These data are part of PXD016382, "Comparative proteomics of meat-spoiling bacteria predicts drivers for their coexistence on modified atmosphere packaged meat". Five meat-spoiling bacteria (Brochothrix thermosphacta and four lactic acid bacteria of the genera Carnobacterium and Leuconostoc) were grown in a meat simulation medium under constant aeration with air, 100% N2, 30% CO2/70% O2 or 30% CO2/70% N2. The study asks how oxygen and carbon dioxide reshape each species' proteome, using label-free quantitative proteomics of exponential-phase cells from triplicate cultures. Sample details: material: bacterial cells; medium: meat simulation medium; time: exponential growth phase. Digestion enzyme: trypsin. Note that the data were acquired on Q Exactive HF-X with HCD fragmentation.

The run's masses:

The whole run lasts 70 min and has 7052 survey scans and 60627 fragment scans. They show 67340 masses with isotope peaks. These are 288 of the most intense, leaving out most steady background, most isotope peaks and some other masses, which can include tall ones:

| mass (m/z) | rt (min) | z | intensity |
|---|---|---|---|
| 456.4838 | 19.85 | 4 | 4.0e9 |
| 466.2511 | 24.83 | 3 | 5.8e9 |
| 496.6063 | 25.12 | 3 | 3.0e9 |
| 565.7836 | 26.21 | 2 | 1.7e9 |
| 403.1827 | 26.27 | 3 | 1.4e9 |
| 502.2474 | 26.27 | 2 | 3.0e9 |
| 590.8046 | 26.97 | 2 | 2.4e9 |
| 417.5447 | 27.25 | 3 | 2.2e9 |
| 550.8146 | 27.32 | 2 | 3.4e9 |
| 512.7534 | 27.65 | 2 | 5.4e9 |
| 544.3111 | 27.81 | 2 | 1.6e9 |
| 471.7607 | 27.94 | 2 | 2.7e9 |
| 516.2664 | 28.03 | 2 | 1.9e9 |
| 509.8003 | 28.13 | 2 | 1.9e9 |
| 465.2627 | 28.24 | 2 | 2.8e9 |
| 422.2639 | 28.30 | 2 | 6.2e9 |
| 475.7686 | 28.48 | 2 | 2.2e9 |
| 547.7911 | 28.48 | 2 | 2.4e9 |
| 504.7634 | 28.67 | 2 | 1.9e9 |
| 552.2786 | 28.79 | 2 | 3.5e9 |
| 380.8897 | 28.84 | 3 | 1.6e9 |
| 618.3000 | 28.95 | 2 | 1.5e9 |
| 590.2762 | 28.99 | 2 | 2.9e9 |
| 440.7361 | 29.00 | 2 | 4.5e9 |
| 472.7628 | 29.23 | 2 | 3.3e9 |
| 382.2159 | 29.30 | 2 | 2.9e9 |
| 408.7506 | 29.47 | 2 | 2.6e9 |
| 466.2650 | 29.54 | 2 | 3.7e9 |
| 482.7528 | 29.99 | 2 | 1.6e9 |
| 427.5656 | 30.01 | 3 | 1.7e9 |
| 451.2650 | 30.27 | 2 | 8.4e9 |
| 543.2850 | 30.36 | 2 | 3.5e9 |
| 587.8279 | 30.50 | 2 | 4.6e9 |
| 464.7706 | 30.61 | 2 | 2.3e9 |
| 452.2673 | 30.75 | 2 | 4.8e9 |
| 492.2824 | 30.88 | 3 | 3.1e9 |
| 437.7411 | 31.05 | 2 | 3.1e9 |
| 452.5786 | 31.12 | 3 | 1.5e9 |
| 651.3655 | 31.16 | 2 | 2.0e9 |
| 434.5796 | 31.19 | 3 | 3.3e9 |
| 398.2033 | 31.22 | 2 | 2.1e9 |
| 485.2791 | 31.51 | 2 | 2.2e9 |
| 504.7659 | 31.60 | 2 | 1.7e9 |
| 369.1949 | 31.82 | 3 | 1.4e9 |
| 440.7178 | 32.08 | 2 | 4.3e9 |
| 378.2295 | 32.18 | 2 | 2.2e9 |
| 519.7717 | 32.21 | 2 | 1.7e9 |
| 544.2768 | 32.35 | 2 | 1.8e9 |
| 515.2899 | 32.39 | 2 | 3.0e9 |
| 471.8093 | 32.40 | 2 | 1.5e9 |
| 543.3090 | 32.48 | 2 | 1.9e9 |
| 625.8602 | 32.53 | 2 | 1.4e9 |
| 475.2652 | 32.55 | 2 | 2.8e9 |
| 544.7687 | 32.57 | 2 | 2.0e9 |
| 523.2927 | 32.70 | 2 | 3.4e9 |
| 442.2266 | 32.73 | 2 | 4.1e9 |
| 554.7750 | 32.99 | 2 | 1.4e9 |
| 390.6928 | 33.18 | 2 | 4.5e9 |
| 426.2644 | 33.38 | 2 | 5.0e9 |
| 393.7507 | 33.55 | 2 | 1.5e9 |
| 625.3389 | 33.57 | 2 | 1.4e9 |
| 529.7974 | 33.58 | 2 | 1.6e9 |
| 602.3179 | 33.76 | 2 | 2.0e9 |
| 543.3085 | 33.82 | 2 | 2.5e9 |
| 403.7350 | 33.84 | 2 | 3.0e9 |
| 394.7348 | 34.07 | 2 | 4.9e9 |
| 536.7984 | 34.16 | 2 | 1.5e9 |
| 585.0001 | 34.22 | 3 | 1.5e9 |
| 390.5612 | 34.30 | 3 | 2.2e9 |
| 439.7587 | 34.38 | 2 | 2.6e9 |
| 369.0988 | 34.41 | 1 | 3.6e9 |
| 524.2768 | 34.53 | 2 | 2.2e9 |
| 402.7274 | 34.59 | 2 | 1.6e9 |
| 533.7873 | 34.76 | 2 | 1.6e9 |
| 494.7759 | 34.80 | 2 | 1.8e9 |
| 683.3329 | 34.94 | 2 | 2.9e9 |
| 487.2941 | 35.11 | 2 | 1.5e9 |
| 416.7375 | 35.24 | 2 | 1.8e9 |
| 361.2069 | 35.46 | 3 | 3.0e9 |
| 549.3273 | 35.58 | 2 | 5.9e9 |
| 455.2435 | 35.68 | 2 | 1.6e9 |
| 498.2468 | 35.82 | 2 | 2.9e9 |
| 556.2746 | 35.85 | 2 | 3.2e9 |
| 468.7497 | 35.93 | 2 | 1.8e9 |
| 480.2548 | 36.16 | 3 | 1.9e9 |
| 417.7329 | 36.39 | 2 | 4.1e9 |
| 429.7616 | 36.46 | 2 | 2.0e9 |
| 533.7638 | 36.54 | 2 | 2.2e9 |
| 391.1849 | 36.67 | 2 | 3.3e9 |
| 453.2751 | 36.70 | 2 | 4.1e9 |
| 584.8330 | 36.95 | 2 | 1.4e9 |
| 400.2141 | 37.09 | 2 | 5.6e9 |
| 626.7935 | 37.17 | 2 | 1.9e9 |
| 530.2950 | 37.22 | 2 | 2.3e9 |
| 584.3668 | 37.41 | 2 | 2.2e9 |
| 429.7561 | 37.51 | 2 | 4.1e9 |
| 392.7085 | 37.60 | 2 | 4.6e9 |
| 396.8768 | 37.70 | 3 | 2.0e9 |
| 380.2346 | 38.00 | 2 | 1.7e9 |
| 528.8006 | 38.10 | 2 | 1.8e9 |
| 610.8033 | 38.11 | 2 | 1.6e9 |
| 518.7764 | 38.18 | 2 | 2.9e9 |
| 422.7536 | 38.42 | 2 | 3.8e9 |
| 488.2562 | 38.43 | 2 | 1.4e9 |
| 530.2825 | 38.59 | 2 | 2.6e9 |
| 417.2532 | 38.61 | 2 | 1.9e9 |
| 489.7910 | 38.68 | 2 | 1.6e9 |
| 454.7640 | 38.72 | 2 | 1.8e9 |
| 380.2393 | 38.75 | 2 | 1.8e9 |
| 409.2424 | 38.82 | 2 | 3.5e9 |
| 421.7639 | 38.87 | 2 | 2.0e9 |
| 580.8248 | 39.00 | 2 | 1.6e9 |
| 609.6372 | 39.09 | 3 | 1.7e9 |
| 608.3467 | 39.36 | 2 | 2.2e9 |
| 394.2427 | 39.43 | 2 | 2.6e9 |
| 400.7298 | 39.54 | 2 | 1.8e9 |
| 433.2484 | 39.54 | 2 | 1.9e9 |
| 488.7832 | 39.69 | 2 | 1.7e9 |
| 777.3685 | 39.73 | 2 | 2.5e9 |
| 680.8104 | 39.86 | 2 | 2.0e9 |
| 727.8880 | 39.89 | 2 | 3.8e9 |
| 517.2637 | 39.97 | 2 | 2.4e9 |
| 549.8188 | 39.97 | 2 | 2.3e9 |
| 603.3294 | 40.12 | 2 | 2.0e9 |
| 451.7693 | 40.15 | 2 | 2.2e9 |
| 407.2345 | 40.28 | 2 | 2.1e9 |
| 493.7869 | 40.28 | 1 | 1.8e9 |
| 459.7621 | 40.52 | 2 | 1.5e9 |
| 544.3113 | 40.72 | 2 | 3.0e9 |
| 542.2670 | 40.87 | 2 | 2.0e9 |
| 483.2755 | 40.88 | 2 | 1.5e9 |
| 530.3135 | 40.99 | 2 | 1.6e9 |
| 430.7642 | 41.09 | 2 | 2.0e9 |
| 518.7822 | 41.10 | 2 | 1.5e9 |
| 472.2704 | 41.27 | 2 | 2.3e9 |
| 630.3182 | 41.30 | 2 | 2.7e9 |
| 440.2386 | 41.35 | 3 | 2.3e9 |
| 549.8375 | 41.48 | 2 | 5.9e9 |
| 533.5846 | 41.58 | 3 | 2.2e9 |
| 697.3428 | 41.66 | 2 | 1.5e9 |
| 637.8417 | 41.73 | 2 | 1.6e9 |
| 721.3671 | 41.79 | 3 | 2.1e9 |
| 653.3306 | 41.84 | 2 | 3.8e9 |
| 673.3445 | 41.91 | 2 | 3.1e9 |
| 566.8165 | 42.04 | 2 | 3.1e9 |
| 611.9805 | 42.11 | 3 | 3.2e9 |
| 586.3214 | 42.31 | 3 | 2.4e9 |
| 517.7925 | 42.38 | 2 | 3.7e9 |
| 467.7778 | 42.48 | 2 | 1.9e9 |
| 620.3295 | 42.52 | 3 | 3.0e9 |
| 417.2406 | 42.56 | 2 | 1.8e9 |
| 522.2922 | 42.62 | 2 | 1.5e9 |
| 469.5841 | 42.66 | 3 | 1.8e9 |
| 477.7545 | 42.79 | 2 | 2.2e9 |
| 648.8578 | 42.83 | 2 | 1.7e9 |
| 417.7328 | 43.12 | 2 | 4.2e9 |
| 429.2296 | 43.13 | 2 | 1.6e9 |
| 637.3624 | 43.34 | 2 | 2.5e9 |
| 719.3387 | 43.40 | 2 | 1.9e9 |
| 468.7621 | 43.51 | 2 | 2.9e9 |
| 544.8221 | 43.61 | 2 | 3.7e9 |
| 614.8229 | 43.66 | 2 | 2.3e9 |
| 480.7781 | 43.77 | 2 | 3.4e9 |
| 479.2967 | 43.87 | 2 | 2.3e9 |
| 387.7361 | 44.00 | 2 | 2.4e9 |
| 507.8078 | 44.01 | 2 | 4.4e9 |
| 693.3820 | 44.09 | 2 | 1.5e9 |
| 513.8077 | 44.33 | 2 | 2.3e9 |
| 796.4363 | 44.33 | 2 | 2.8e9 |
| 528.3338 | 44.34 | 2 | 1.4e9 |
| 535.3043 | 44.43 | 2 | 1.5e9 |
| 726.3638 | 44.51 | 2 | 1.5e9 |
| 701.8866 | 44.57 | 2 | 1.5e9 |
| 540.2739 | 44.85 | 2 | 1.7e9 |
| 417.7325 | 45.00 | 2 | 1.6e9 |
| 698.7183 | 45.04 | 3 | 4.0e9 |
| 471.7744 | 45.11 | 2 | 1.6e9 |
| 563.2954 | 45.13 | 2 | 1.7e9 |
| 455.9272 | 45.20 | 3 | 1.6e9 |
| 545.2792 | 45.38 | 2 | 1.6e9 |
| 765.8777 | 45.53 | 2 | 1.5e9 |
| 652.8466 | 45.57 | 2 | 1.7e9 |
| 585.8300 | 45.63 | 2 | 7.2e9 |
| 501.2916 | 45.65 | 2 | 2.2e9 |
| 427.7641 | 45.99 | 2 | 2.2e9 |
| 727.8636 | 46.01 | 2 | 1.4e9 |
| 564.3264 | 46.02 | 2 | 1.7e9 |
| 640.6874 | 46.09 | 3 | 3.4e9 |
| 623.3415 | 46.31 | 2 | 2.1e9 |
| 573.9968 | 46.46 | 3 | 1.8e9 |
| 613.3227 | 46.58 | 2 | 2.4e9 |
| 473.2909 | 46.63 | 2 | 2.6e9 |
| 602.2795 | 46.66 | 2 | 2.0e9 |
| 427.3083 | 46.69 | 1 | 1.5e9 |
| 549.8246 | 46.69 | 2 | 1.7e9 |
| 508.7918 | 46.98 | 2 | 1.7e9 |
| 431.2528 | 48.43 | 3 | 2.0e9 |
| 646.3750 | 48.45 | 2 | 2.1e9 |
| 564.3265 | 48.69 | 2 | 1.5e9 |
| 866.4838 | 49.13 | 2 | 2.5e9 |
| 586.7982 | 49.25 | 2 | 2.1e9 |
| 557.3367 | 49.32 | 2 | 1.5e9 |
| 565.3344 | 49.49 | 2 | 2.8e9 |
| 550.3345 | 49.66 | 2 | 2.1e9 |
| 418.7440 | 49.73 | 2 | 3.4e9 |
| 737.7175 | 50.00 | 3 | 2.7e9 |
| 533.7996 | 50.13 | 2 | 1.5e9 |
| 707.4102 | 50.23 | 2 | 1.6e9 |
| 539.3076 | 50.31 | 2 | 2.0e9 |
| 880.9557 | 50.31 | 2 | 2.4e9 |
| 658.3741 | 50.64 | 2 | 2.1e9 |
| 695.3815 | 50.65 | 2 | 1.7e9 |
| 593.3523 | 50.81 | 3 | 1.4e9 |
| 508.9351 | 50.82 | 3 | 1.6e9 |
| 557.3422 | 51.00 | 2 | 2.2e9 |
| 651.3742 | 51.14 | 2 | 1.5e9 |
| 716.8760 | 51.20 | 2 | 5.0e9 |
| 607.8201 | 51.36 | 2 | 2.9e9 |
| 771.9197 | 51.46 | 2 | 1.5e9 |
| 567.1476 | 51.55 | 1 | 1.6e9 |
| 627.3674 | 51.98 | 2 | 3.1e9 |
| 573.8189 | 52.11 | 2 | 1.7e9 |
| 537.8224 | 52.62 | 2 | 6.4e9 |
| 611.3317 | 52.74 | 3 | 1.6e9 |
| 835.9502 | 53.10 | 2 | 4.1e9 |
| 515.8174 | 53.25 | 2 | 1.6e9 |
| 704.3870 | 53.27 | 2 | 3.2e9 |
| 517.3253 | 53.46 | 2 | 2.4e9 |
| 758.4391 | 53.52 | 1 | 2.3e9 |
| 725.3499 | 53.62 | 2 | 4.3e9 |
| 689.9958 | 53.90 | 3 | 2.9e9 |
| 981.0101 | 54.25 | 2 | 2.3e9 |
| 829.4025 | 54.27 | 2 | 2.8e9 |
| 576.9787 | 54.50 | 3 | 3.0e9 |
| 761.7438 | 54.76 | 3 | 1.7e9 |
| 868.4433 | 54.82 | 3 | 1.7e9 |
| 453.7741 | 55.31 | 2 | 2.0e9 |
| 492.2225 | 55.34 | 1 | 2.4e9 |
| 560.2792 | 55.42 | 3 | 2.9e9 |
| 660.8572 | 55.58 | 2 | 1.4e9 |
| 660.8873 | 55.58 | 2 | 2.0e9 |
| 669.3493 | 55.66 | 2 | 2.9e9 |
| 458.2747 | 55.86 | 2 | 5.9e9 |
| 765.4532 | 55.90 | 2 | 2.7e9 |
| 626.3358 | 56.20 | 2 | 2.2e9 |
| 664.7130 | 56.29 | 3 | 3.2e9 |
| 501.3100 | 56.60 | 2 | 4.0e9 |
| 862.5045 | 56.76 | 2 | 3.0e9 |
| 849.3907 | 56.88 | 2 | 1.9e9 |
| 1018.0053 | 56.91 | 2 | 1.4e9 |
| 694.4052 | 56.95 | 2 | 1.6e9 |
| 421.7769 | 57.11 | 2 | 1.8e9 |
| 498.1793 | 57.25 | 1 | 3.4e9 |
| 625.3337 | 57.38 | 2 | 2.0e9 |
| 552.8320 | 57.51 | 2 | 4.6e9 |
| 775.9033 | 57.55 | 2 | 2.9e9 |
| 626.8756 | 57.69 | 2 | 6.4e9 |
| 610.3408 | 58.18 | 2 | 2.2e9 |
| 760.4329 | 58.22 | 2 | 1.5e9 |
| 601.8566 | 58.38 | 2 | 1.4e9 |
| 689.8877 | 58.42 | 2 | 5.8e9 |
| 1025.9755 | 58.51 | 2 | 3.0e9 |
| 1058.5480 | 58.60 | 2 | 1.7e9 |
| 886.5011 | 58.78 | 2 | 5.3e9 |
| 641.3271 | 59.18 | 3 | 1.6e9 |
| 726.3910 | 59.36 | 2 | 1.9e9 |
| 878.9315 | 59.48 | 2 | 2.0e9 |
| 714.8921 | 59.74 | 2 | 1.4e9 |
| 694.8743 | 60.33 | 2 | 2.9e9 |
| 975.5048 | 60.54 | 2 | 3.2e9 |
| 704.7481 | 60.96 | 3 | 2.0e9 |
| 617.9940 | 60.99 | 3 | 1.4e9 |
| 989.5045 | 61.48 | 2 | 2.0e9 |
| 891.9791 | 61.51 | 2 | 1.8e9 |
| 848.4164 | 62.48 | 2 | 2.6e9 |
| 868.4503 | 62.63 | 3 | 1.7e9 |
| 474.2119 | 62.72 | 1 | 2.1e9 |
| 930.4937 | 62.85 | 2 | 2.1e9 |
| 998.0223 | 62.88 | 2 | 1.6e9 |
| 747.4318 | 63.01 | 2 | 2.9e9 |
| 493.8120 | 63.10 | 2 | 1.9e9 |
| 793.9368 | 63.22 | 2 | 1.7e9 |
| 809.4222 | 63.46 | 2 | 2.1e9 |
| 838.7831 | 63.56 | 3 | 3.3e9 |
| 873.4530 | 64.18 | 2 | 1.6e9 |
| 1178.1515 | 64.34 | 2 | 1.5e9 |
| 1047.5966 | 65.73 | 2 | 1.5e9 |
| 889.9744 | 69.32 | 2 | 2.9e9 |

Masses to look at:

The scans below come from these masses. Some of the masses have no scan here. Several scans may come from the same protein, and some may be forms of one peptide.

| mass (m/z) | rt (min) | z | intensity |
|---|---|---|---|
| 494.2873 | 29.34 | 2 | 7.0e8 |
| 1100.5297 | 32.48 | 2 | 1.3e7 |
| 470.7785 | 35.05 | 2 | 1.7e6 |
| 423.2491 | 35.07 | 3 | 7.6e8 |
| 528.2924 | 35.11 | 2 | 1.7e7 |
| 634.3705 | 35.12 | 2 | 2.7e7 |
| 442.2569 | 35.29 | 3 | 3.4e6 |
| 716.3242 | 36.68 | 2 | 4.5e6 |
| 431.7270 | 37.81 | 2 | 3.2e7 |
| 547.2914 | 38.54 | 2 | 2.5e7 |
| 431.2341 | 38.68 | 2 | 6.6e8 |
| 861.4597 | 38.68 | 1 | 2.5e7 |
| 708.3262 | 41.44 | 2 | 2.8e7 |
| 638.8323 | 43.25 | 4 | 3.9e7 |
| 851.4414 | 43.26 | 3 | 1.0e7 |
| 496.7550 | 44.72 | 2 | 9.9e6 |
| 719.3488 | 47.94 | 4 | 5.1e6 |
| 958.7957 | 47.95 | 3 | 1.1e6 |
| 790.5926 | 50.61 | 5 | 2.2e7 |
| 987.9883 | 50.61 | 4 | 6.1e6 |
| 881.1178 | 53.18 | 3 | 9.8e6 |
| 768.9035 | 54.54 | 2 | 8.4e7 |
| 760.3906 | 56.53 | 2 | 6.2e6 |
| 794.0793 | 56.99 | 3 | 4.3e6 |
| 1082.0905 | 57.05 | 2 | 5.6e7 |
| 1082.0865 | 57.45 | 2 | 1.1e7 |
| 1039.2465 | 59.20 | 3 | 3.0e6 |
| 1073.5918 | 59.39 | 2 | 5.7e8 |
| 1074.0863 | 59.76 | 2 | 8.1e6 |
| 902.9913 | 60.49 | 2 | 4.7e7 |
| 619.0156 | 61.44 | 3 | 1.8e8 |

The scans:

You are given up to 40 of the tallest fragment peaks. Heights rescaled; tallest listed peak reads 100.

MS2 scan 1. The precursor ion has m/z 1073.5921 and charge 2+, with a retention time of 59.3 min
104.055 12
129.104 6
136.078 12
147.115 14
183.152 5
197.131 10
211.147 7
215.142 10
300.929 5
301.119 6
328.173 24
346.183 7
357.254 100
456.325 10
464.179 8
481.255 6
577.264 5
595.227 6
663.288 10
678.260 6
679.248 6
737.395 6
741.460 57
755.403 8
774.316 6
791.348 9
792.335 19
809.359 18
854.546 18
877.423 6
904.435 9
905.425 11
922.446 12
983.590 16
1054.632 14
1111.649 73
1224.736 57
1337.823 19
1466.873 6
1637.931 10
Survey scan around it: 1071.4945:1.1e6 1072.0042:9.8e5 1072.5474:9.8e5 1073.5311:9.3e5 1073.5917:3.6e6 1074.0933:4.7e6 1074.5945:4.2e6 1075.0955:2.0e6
Annotated peaks: 104.055 imm. M, 129.104 y1-H2O, 136.078 imm. Y, 147.115 y1, 183.152 int. LP-CO, 197.131 b2-H2O, 211.147 int. LP, 215.142 b2, 301.119 int. GNE, 328.173 b3-H2O, 346.183 b3, 357.254 y3, 456.325 y4, 663.288 b6-NH3, 741.460 y7, 791.348 b7-H2O, 792.335 b7-NH3, 809.359 b7, 854.546 y8, 904.435 b8-H2O, 905.425 b8-NH3, 922.446 b8, 983.590 y9, 1054.632 y10, 1111.649 y11, 1224.736 y12, 1337.823 y13, 1466.873 y14, 1637.931 y16
Leading candidate: ITMYGNEILGAELPSTVPLK - very high
From: Elongation factor P (efp, A0AB35G1P6)

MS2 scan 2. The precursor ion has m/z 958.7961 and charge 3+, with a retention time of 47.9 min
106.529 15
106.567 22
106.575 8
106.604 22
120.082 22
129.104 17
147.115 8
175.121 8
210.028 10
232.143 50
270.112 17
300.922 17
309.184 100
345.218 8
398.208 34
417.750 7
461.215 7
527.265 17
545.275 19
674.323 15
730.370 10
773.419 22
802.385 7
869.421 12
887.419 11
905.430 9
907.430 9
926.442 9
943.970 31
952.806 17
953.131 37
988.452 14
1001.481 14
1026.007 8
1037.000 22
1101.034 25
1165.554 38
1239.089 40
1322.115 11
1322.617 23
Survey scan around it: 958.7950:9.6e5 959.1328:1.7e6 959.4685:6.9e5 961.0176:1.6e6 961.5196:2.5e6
Annotated peaks: 120.082 imm. F, 175.121 y1, 232.143 y2, 270.112 b3, 398.208 b4, 461.215 y4, 527.265 b5-H2O, 545.275 b5, 674.323 b6, 730.370 b13²⁺, 802.385 b7, 887.419 y15²⁺, 907.430 y23³⁺, 926.442 y24³⁺, 943.970 y16²⁺, 953.131 precursor-NH3³⁺, 988.452 b9, 1001.481 y17²⁺, 1026.007 b18²⁺, 1037.000 y18²⁺, 1101.034 y19²⁺, 1165.554 y20²⁺, 1239.089 y21²⁺, 1322.115 b23²⁺, 1322.617 b23²⁺ isotope
Leading candidate: PGDKFEQADITTRPMSYLYAENDGR - very high
From: Elongation factor P (efp, A0AB35G1P6)

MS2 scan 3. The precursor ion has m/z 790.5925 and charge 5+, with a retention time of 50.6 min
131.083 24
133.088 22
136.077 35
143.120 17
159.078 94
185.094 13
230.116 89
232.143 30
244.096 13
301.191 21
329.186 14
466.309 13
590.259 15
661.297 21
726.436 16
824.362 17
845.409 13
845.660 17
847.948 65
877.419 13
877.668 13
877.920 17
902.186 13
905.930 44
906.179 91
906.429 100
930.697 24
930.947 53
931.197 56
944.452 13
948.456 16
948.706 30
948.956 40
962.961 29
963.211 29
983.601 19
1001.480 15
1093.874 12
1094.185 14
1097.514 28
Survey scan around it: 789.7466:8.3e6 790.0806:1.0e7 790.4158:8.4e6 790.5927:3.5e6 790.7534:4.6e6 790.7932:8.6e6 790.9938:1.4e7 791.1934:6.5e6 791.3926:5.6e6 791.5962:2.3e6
Annotated peaks: 131.083 a2, 136.077 imm. Y, 159.078 b2, 230.116 b3, 232.143 y2, 301.191 a4, 329.186 b4, 590.259 y5, 661.297 y6, 824.362 y7, 1001.480 y17²⁺
Leading candidate: TGAVNEVTFRPGDKFEQADITTRPMSYLYAENDGR - low
From: Elongation factor P (efp, A0AB35G1P6), if the peptide is right

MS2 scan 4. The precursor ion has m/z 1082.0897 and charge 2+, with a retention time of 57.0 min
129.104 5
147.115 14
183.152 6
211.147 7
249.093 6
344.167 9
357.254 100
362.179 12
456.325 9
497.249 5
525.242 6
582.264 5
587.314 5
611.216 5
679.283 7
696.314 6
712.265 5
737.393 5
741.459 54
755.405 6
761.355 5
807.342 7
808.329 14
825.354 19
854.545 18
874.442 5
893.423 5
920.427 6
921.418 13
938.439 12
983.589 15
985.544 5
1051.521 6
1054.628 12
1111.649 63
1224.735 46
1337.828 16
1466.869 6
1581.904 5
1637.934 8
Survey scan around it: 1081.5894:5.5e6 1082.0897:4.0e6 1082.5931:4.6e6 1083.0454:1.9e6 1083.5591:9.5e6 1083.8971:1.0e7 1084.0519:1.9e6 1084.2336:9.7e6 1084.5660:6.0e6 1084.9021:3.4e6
Annotated peaks: 129.104 y1-H2O, 147.115 y1, 183.152 int. LP-CO, 211.147 int. LP, 249.093 int. TM[Oxidation], 344.167 b3-H2O, 357.254 y3, 362.179 b3, 456.325 y4, 497.249 a4, 525.242 b4, 582.264 b5, 679.283 b6-NH3, 696.314 b6, 741.459 y7, 761.355 b7-CH4SO, 807.342 b7-H2O, 808.329 b7-NH3, 825.354 b7, 854.545 y8, 874.442 b8-CH4SO, 920.427 b8-H2O, 921.418 b8-NH3, 938.439 b8, 983.589 y9, 1051.521 b9, 1054.628 y10, 1111.649 y11, 1224.735 y12, 1337.828 y13, 1466.869 y14, 1637.934 y16
Leading candidate: ITM[Oxidation]YGNEILGAELPSTVPLK via the M+1 peak - very high
From: Elongation factor P (efp, A0AB35G1P6)

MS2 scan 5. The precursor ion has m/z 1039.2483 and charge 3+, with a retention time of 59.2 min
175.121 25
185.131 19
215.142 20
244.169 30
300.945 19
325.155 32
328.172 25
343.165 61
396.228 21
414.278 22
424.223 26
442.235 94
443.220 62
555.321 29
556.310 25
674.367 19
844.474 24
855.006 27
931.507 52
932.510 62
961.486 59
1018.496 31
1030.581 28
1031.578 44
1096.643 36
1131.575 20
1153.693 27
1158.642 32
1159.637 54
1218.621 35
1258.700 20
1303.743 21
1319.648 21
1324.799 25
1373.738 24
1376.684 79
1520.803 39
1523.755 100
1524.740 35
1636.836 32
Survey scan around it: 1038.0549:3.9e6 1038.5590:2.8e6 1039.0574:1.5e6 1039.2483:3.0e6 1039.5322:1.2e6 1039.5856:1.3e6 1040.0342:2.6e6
Annotated peaks: 215.142 b2, 328.172 b3-H2O, 414.278 y4, 855.006 y16²⁺, 1018.496 b9-NH3, 1031.578 y20-NH3²⁺, 1096.643 y21²⁺, 1324.799 y12
Leading candidate: ITMYGNEILGAELPSTVPLKITETQPGIK via the M+2 peak - low; ITMYGN[Deamidated]EILGAELPSTVPLKITETQPGIK via the M+1 peak - very low
The extra dalton could be deamidation or an isotope peak.
From: Elongation factor P (efp, A0AB35G1P6), if the peptide is right

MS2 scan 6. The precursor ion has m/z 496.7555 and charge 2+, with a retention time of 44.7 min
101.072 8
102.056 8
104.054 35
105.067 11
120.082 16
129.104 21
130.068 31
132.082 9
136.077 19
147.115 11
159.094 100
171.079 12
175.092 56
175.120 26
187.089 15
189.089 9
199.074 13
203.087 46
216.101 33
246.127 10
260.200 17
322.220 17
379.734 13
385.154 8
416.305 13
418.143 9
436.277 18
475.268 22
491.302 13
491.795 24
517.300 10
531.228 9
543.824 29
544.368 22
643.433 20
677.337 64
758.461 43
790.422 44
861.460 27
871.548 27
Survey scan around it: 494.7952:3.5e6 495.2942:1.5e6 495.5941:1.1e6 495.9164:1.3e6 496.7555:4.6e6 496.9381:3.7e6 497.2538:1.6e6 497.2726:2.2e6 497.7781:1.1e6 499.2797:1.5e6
Annotated peaks: 104.054 imm. M, 129.104 y1-H2O, 147.115 y1, 175.092 a2, 203.087 b2, 260.200 y2, 418.143 int. GMND, 677.337 y6, 790.422 y7, 861.460 y8
Leading candidate: MAIGMNDLK - very high
From: Elongation factor P (efp, A0AB35G1P6)
Likely co-fragmented peptide: ESWSQIDVQLKR, 3+, precursor 496.94. Ions: 175.120 y1, 416.305 y3, 643.433 y5, 758.461 y6, 871.548 y7

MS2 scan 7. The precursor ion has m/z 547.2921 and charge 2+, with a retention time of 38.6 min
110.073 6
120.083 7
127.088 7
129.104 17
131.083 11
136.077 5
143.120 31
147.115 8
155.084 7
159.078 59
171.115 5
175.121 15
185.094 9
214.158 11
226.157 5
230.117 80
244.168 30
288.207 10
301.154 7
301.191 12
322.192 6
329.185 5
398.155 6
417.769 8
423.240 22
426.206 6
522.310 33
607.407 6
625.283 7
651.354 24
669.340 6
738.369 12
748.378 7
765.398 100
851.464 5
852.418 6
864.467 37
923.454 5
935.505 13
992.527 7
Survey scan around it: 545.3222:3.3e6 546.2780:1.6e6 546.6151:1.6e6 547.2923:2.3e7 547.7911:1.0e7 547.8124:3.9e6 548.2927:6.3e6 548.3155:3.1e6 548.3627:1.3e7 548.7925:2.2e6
Annotated peaks: 120.083 imm. F, 131.083 a2, 143.120 int. AV-CO, 159.078 b2, 171.115 int. AV, 175.121 y1, 230.117 b3, 301.191 a4, 322.192 y2, 329.185 b4, 423.240 y3, 426.206 b5-NH3, 522.310 y4, 651.354 y5, 748.378 y6-NH3, 765.398 y6, 864.467 y7, 935.505 y8, 992.527 y9
Leading candidate: TGAVNEVTFR - very high
From: Elongation factor P (efp, A0AB35G1P6)

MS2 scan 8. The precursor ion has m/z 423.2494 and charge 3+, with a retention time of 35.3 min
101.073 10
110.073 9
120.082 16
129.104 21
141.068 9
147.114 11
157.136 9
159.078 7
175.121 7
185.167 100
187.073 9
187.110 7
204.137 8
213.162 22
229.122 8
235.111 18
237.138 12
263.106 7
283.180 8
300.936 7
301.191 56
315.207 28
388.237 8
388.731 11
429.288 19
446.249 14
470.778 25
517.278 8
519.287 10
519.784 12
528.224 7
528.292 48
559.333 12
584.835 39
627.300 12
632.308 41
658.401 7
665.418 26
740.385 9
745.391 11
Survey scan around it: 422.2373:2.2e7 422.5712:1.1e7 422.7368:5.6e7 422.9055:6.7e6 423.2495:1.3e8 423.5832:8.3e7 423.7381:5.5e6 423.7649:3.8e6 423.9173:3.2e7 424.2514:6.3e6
Annotated peaks: 101.073 imm. Q, 110.073 imm. H, 120.082 imm. F, 129.104 y1-H2O, 147.114 y1, 185.167 a2, 187.110 y2-NH3, 204.137 y2, 213.162 b2, 229.122 int. LD, 235.111 int. DF-CO, 237.138 int. HV, 263.106 int. DF, 283.180 y3-H2O, 301.191 y3, 388.731 y7-NH3²⁺, 429.288 y4, 470.778 y8²⁺, 519.287 y9-H2O²⁺, 519.784 y9-NH3²⁺, 528.224 int. DFQH, 528.292 y9²⁺, 584.835 y10²⁺, 665.418 y6, 740.385 b6
Leading candidate: VLDFQHVKPGK - very high
From: Elongation factor P (efp, A0AB35G1P6)

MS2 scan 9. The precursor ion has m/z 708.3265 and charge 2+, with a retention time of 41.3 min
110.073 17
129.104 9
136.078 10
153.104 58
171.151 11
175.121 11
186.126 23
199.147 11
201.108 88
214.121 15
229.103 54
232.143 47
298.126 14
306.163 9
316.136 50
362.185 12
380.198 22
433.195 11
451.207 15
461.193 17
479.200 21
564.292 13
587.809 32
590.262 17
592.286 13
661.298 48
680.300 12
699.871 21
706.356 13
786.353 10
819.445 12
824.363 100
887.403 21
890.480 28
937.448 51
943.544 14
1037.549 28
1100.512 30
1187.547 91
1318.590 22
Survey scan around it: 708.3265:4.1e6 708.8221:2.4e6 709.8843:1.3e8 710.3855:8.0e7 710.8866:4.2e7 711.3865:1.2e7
Annotated peaks: 136.078 imm. Y, 175.121 y1, 201.108 a2, 229.103 b2, 232.143 y2, 298.126 b3-H2O, 316.136 b3, 451.207 a4, 461.193 b4-H2O, 479.200 b4, 564.292 a5, 590.262 y5, 592.286 b5, 661.298 y6, 824.363 y7, 937.448 y8, 1100.512 y9, 1187.547 y10, 1318.590 y11
Leading candidate: PMSYLYAENDGR - very high
From: Elongation factor P (efp, A0AB35G1P6)

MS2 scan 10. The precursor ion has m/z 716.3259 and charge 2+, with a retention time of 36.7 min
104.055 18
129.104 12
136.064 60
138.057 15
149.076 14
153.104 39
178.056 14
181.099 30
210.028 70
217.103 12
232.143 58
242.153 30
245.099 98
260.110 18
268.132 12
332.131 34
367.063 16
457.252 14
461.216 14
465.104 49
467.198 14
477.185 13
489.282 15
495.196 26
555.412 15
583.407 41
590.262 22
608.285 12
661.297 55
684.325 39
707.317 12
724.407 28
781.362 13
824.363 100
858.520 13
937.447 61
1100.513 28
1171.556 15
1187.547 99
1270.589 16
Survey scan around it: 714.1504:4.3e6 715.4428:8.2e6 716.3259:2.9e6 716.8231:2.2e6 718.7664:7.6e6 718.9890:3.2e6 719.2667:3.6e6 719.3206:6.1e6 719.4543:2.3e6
Relative to scan 9, the neutral mass is about 16.00 Da heavier. Shared peaks include scan 9's y2, y5, y6, y7, y8, y9 and y10. Moved by the same mass: that scan's b2 to 245.099, b3 to 332.131, b4 to 495.196, b5 to 608.285.
Annotated peaks: 104.055 imm. M, 181.099 b2-CH4SO, 217.103 a2, 232.143 y2, 245.099 b2, 268.132 b3-CH4SO, 332.131 b3, 461.216 y4, 467.198 a4, 477.185 b4-H2O, 495.196 b4, 590.262 y5, 608.285 b5, 661.297 y6, 684.325 precursor-CH4SO²⁺, 707.317 precursor-H2O²⁺, 824.363 y7, 937.447 y8, 1100.513 y9, 1187.547 y10, 1270.589 y11-CH4SO
Leading candidate: PM[Oxidation]SYLYAENDGR - high
From: Elongation factor P (efp, A0AB35G1P6)

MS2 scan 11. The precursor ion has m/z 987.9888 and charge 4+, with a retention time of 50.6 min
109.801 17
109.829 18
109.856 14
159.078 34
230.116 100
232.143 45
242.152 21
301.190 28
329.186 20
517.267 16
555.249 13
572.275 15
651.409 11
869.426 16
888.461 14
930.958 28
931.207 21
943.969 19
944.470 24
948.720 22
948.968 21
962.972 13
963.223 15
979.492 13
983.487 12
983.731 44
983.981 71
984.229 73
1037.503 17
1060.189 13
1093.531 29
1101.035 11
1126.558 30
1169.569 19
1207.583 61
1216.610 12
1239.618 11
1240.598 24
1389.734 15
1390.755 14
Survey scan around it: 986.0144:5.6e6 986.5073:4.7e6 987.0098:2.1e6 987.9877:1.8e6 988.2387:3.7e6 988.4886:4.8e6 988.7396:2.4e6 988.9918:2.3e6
Compared with scan 2, the neutral mass is about 1074.56 Da heavier. The peaks in common include that scan's y2, y16²⁺ and y19²⁺.
Annotated peaks: 159.078 b2, 230.116 b3, 232.143 y2, 301.190 a4, 329.186 b4, 555.249 b6-NH3, 572.275 b6, 943.969 y16²⁺, 944.470 y16²⁺ isotope, 983.487 precursor-H2O⁴⁺, 983.731 precursor-NH3⁴⁺, 983.981 precursor-NH3⁴⁺ isotope, 984.229 precursor-NH3⁴⁺ 2nd isotope, 1093.531 y28³⁺, 1101.035 y19²⁺, 1126.558 y29³⁺, 1169.569 y30³⁺, 1207.583 y31³⁺, 1240.598 y32³⁺
Leading candidate: TGAVNEVTFRPGDKFEQADITTRPMSYLYAENDGR - high
From: Elongation factor P (efp, A0AB35G1P6)

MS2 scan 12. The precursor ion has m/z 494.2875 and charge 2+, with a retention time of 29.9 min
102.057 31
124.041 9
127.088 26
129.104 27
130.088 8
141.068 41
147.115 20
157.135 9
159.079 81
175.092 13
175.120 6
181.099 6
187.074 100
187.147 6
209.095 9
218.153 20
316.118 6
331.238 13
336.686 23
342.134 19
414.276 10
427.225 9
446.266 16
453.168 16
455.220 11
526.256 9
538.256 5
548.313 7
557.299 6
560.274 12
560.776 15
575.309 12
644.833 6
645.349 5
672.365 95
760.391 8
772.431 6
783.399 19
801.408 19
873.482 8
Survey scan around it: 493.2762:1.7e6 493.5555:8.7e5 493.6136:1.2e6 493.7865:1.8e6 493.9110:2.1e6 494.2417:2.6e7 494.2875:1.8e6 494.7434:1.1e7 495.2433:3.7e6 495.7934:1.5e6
Annotated peaks: 129.104 y1-H2O, 130.088 y1-NH3, 147.115 y1, 187.147 a2, 414.276 y4, 427.225 b4-H2O, 772.431 y7, 873.482 y8
Leading candidate: ITETQPGIK via the M+1 peak - moderate
From: Elongation factor P (efp, A0AB35G1P6), if the peptide is right

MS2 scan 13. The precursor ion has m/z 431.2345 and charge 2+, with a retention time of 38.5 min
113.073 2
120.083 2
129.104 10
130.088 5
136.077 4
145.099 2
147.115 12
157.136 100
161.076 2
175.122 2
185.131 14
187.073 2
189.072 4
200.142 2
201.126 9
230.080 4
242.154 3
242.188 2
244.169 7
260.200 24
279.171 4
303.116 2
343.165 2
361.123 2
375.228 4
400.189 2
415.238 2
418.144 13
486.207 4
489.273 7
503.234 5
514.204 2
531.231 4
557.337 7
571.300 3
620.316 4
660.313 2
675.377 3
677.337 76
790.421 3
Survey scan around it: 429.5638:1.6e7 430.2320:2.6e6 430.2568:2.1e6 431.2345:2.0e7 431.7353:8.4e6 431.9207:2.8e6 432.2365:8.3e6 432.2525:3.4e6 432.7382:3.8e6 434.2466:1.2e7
Compared with scan 6, this peptide measures about 131.04 Da lighter. Shared peaks include that scan's y1, y2, y6 and y7.
Annotated peaks: 129.104 y1-H2O, 130.088 y1-NH3, 147.115 y1, 157.136 a2, 161.076 int. GM-CO, 185.131 b2, 189.072 int. GM, 230.080 int. ND, 242.154 b3, 242.188 y2-H2O, 260.200 y2, 303.116 int. GMN, 343.165 int. NDL, 361.123 int. MND, 375.228 y3, 418.144 int. GMND, 489.273 y4, 620.316 y5, 660.313 y6-NH3, 677.337 y6, 790.421 y7
Leading candidate: AIGMNDLK - very high
From: Elongation factor P (efp, A0AB35G1P6)

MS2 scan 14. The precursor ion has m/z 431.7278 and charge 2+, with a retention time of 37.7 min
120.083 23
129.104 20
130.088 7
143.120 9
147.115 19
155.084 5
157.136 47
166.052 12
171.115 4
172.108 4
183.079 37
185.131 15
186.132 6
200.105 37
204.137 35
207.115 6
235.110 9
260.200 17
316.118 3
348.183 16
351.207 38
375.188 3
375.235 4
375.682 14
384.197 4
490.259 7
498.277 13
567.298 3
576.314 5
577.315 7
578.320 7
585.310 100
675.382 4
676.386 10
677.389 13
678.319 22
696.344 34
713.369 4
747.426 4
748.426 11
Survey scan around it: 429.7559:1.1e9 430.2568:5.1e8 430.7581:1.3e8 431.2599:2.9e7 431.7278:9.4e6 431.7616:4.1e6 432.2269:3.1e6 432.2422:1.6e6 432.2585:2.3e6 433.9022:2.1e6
Compared with scan 13, this peptide measures about 0.99 Da heavier. The peaks in common include scan 13's b2, y1 and y2. Shifted by that mass: that scan's y4 to 490.259, y6 to 678.319.
Annotated peaks: 129.104 y1-H2O, 130.088 y1-NH3, 147.115 y1, 157.136 a2, 185.131 b2, 260.200 y2, 490.259 y4, 678.319 y6
Leading candidate: AIGMN[Deamidated]DLK - very high
From: Elongation factor P (efp, A0AB35G1P6)

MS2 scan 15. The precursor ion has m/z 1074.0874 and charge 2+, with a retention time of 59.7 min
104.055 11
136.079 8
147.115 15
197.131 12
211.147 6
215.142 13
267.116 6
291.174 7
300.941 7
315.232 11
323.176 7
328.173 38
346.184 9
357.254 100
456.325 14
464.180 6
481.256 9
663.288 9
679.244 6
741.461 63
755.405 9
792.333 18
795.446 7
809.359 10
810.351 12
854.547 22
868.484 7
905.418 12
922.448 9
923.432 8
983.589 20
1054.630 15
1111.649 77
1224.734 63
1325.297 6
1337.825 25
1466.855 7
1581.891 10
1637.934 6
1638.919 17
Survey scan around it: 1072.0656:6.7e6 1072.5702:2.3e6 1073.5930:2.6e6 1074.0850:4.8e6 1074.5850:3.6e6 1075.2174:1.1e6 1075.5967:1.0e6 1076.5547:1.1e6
Relative to scan 1, this peptide measures about 0.99 Da heavier. Recurring here: that scan's y7, y8, y9, y10, y11, y12, y13 and y14. Moved by the same mass: scan 1's b7 to 810.351, b8 to 923.432, y16 to 1638.919.
Annotated peaks: 104.055 imm. M, 136.079 imm. Y, 147.115 y1, 197.131 b2-H2O, 211.147 int. LP, 215.142 b2, 328.173 b3-H2O, 346.184 b3, 357.254 y3, 456.325 y4, 663.288 b6-H2O, 741.461 y7, 792.333 b7-H2O, 810.351 b7, 854.547 y8, 905.418 b8-H2O, 923.432 b8, 983.589 y9, 1054.630 y10, 1111.649 y11, 1224.734 y12, 1337.825 y13, 1466.855 y14, 1581.891 y15, 1638.919 y16
Leading candidate: ITMYGN[Deamidated]EILGAELPSTVPLK - moderate; ITMYGNEILGAELPSTVPLK via the M+1 peak - very low
The extra dalton could be deamidation or an isotope peak.
From: Elongation factor P (efp, A0AB35G1P6)

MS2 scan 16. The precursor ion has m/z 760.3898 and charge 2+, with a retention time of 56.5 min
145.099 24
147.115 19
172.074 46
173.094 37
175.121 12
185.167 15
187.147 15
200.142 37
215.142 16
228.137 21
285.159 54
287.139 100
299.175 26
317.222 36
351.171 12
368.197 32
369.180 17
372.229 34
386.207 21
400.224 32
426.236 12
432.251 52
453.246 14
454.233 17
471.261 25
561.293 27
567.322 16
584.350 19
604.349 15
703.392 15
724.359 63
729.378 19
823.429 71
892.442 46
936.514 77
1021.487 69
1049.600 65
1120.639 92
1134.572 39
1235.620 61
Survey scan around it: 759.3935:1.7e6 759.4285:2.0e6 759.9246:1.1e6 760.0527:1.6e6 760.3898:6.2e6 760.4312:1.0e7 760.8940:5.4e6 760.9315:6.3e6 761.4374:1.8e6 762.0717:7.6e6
Annotated peaks: 172.074 b2, 175.121 y1, 285.159 b3, 368.197 b4-H2O, 369.180 b4-NH3, 386.207 b4, 729.378 y6, 1021.487 y8, 1134.572 y9, 1235.620 y10
Leading candidate: NGLTIEYTN[Ammonia-loss]GLWR - moderate
From: Elongation factor P (efp, A0AB35G1P6), if the peptide is right

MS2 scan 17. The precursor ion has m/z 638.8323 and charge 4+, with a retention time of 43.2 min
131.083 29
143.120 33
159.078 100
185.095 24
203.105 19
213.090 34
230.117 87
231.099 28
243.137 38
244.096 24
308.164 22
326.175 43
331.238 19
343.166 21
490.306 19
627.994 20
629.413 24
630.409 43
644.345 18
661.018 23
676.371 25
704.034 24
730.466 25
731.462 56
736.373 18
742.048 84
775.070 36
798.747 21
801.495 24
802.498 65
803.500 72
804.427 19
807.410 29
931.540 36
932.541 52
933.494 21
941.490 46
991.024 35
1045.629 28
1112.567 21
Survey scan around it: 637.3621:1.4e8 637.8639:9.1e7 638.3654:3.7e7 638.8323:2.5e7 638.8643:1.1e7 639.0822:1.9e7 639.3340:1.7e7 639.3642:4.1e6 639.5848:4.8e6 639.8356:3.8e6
Relative to scan 11, this peptide measures about 1396.63 Da lighter. The peaks in common include that scan's b2 and b3. Moved by the same mass, divided by the ion's charge: scan 11's y28³⁺ to 627.994 (y16³⁺ here), y29³⁺ to 661.018 (y17³⁺ here), y30³⁺ to 704.034 (y18³⁺ here), y31³⁺ to 742.048 (y19³⁺ here), y32³⁺ to 775.070 (y20³⁺ here).
Annotated peaks: 131.083 a2, 159.078 b2, 185.095 int. TT-H2O, 203.105 int. TT, 230.117 b3, 244.096 int. NE, 343.166 int. VNE, 490.306 y4, 627.994 y16³⁺, 661.018 y17³⁺, 676.371 y6, 704.034 y18³⁺, 742.048 y19³⁺, 775.070 y20³⁺, 798.747 y21³⁺, 804.427 y7, 941.490 y16²⁺, 991.024 y17²⁺, 1112.567 y19²⁺
Leading candidate: TGAVNEVTFRPGDKFEQADITTR - high
From: Elongation factor P (efp, A0AB35G1P6)

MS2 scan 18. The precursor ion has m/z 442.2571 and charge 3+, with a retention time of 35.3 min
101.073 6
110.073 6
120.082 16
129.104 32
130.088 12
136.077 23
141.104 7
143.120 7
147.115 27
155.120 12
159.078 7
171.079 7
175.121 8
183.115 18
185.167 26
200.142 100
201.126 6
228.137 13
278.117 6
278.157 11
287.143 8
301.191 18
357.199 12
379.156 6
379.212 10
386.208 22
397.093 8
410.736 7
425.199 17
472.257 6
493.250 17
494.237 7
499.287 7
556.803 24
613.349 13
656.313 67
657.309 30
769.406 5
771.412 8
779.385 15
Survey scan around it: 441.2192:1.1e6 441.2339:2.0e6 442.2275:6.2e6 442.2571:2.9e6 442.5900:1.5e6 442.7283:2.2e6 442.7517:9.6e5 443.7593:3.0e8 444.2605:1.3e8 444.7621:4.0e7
Relative to scan 8, this peptide measures about 57.02 Da heavier. Shared peaks include that scan's y1 and y3. Shifted by that mass, divided by the ion's charge: that scan's y8²⁺ to 499.287, y9²⁺ to 556.803, y10²⁺ to 613.349.
Annotated peaks: 101.073 imm. Q, 110.073 imm. H, 120.082 imm. F, 129.104 y1-H2O, 130.088 y1-NH3, 147.115 y1, 185.167 a2, 301.191 y3, 499.287 y8²⁺, 556.803 y9²⁺, 613.349 y10²⁺, 779.385 b6-H2O
Leading candidate: VLDFQH[Carbamidomethyl]VKPGK - low; VLDFQHVK[Carbamidomethyl]PGK - very low
The doubt is over which residue is modified.
From: Elongation factor P (efp, A0AB35G1P6), if the peptide is right

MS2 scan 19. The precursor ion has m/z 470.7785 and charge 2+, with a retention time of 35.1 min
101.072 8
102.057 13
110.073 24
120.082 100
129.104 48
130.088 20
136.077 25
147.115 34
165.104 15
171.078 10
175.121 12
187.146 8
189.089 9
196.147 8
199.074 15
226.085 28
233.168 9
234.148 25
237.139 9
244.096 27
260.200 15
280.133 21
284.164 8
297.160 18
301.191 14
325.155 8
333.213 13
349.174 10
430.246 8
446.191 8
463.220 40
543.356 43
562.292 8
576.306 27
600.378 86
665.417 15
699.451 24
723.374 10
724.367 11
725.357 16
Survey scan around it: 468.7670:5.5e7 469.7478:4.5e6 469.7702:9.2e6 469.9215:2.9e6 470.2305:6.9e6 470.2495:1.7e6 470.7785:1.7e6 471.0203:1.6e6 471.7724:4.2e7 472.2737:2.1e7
Annotated peaks: none made
Leading candidate: unknown

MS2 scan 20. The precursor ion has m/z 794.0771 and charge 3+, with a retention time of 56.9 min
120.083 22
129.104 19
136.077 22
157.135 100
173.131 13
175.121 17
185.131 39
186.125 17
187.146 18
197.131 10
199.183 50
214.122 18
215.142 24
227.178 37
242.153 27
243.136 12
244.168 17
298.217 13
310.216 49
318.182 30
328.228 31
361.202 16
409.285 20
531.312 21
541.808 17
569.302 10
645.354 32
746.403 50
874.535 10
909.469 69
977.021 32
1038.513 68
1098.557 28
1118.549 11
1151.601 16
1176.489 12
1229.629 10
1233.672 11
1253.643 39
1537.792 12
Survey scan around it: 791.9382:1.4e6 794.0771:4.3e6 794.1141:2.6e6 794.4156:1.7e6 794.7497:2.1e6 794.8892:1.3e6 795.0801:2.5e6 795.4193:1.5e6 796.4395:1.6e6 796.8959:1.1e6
Annotated peaks: 136.077 imm. Y, 157.135 a2, 175.121 y1, 185.131 b2, 187.146 int. LT-CO, 197.131 int. LT-H2O, 215.142 int. LT, 242.153 b3, 243.136 int. IE, 310.216 int. LTI-H2O, 328.228 int. LTI, 361.202 y2, 531.312 y4, 645.354 y5, 746.403 y6, 909.469 y7, 1038.513 y8, 1098.557 y19²⁺, 1151.601 y9, 1229.629 b12, 1537.792 y13
Leading candidate: AIGMNDLKN[Deamidated]GLTIEYTNGLWR - moderate
From: Elongation factor P (efp, A0AB35G1P6), if the peptide is right

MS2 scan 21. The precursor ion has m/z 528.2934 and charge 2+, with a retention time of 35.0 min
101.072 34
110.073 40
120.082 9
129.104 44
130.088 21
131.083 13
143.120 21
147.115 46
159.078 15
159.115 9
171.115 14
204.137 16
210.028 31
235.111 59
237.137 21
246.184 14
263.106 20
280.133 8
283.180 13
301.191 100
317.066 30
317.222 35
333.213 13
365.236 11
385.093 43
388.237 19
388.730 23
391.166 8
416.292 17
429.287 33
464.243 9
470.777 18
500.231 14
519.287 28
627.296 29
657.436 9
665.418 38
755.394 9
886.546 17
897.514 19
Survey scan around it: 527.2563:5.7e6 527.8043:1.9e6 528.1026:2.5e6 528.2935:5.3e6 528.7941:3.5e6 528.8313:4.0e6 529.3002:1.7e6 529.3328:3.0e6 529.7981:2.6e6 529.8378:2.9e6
Against scan 8, this peptide measures about 212.15 Da lighter. Shared peaks include scan 8's y1, y2, y3, y4, y6 and y8²⁺.
Annotated peaks: 101.072 imm. Q, 110.073 imm. H, 120.082 imm. F, 129.104 y1-H2O, 130.088 y1-NH3, 147.115 y1, 204.137 y2, 235.111 a2, 237.137 int. HV, 263.106 b2, 283.180 y3-H2O, 301.191 y3, 333.213 y6²⁺, 365.236 int. HVK, 388.730 y7-NH3²⁺, 391.166 b3, 429.287 y4, 470.777 y8²⁺, 519.287 precursor-H2O²⁺, 627.296 b5, 665.418 y6, 755.394 b6
Leading candidate: DFQHVKPGK - very high
From: Elongation factor P (efp, A0AB35G1P6)

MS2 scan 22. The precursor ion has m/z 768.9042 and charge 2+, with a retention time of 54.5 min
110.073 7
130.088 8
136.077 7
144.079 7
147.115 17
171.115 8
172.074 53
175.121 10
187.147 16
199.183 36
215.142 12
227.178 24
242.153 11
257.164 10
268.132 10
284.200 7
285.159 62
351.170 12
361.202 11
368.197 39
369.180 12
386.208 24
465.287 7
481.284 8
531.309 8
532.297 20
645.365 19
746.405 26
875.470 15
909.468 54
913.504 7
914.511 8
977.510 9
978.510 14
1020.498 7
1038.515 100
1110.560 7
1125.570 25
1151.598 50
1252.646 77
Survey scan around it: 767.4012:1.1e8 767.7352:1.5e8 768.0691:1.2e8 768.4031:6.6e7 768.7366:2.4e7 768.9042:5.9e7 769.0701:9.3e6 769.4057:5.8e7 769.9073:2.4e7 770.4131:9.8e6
Annotated peaks: 136.077 imm. Y, 144.079 a2, 172.074 b2, 175.121 y1, 187.147 int. LT-CO, 215.142 int. LT, 257.164 a3, 268.132 b3-NH3, 285.159 b3, 361.202 y2, 368.197 b4-H2O, 369.180 b4-NH3, 386.208 b4, 481.284 b5-H2O, 531.309 y4, 746.405 y6, 909.468 y7, 1020.498 y8-H2O, 1038.515 y8, 1151.598 y9, 1252.646 y10
Leading candidate: NGLTIEYTNGLWR - very high
From: Elongation factor P (efp, A0AB35G1P6)
Likely co-fragmented peptide: GLLQSYTELPYPR, 2+, precursor 768.91. Ions: 171.115 b2, 284.200 b3, 532.297 y4, 875.470 y7, 1125.570 y9

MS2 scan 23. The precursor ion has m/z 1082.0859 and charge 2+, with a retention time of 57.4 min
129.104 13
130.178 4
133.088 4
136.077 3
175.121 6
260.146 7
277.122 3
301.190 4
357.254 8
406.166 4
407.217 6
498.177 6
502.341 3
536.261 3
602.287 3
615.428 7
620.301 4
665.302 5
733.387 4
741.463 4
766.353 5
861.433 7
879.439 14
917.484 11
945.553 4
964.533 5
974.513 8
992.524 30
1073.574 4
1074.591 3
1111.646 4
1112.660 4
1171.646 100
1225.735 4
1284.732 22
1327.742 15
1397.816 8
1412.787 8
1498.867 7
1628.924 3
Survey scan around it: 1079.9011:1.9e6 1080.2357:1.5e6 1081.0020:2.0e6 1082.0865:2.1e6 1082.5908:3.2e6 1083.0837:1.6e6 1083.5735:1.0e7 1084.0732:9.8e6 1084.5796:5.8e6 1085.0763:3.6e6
Annotated peaks: 129.104 y1-H2O, 136.077 imm. Y, 357.254 y3, 741.463 y7, 974.513 y18²⁺, 1111.646 y11
Leading candidate: ITM[Oxidation]YGNEILGAELPSTVPLK via the M+1 peak - low
From: Elongation factor P (efp, A0AB35G1P6), if the peptide is right

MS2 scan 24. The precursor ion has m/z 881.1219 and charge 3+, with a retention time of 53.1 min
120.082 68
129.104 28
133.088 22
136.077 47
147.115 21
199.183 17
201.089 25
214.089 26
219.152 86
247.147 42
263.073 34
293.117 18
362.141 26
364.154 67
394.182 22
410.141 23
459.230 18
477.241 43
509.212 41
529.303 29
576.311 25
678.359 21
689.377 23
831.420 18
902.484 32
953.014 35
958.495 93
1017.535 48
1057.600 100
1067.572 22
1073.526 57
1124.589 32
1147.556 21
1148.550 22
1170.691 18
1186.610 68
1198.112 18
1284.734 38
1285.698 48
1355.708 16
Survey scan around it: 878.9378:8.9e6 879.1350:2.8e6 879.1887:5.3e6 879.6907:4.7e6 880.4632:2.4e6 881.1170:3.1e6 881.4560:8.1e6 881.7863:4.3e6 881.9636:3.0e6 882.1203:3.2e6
Annotated peaks: 120.082 imm. F, 129.104 y1-H2O, 136.077 imm. Y, 147.115 y1, 219.152 a2, 247.147 b2, 263.073 int. M[Oxidation]D, 293.117 int. YE, 362.141 int. M[Oxidation]DV, 394.182 b3, 410.141 int. FM[Oxidation]D, 509.212 b4, 529.303 y10²⁺, 902.484 y16²⁺, 953.014 y17²⁺, 1017.535 y18²⁺, 1057.600 y10, 1124.589 y20²⁺, 1147.556 b20-NH3²⁺, 1170.691 y11, 1198.112 y21²⁺, 1284.734 y12
Leading candidate: VFM[Oxidation]DVETYEQVNLPDDKIASALK - high
From: Elongation factor P (efp, A0AB35G1P6)

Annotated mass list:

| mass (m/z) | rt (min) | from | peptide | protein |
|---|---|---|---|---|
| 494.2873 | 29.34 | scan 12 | ITETQPGIK via the M+1 peak (uncertain) | efp, if the peptide is right |
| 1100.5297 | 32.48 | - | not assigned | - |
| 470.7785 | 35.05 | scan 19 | not assigned | - |
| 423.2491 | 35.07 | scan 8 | VLDFQHVKPGK | efp |
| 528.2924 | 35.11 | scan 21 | DFQHVKPGK | efp |
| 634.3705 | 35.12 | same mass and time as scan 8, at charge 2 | VLDFQHVKPGK | efp |
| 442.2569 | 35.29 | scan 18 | VLDFQH[Carbamidomethyl]VKPGK (uncertain) | efp, if the peptide is right |
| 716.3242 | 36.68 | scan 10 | PM[Oxidation]SYLYAENDGR | efp |
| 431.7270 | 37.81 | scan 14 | AIGMN[Deamidated]DLK | efp |
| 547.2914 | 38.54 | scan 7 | TGAVNEVTFR | efp |
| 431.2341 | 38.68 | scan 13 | AIGMNDLK | efp |
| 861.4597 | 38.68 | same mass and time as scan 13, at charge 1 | AIGMNDLK | efp |
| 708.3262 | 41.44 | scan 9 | PMSYLYAENDGR | efp |
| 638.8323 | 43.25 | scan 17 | TGAVNEVTFRPGDKFEQADITTR | efp |
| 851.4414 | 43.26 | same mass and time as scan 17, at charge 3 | TGAVNEVTFRPGDKFEQADITTR | efp |
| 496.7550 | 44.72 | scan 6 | MAIGMNDLK | efp |
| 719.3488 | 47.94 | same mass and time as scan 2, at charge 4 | PGDKFEQADITTRPMSYLYAENDGR | efp |
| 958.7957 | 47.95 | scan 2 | PGDKFEQADITTRPMSYLYAENDGR | efp |
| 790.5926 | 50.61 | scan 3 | TGAVNEVTFRPGDKFEQADITTRPMSYLYAENDGR (uncertain) | efp, if the peptide is right |
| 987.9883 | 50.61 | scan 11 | TGAVNEVTFRPGDKFEQADITTRPMSYLYAENDGR | efp |
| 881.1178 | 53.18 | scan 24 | VFM[Oxidation]DVETYEQVNLPDDKIASALK | efp |
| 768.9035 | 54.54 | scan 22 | NGLTIEYTNGLWR | efp |
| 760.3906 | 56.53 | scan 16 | NGLTIEYTN[Ammonia-loss]GLWR (uncertain) | efp, if the peptide is right |
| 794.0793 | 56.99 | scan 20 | AIGMNDLKN[Deamidated]GLTIEYTNGLWR (uncertain) | efp, if the peptide is right |
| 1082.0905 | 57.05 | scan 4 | ITM[Oxidation]YGNEILGAELPSTVPLK via the M+1 peak | efp |
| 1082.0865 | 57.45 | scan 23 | ITM[Oxidation]YGNEILGAELPSTVPLK via the M+1 peak (only a guess) | efp, if the peptide is right |
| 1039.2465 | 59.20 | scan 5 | ITMYGNEILGAELPSTVPLKITETQPGIK via the M+2 peak (uncertain) | efp, if the peptide is right |
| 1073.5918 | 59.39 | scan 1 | ITMYGNEILGAELPSTVPLK | efp |
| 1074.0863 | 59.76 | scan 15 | ITMYGN[Deamidated]EILGAELPSTVPLK (uncertain) | efp |
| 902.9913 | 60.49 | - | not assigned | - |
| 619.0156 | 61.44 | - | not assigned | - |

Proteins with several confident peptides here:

- Scans 1, 2, 4, 6, 7, 8, 9, 10, 11, 13, 14, 15, 17, 21, 22 and 24: 12 peptides of Elongation factor P (efp, A0AB35G1P6). These scans cover residues 1-33, 47-104 and 114-133 of its 186 residues. Scans 3, 5, 12, 16, 18, 20 and 23 may belong here too.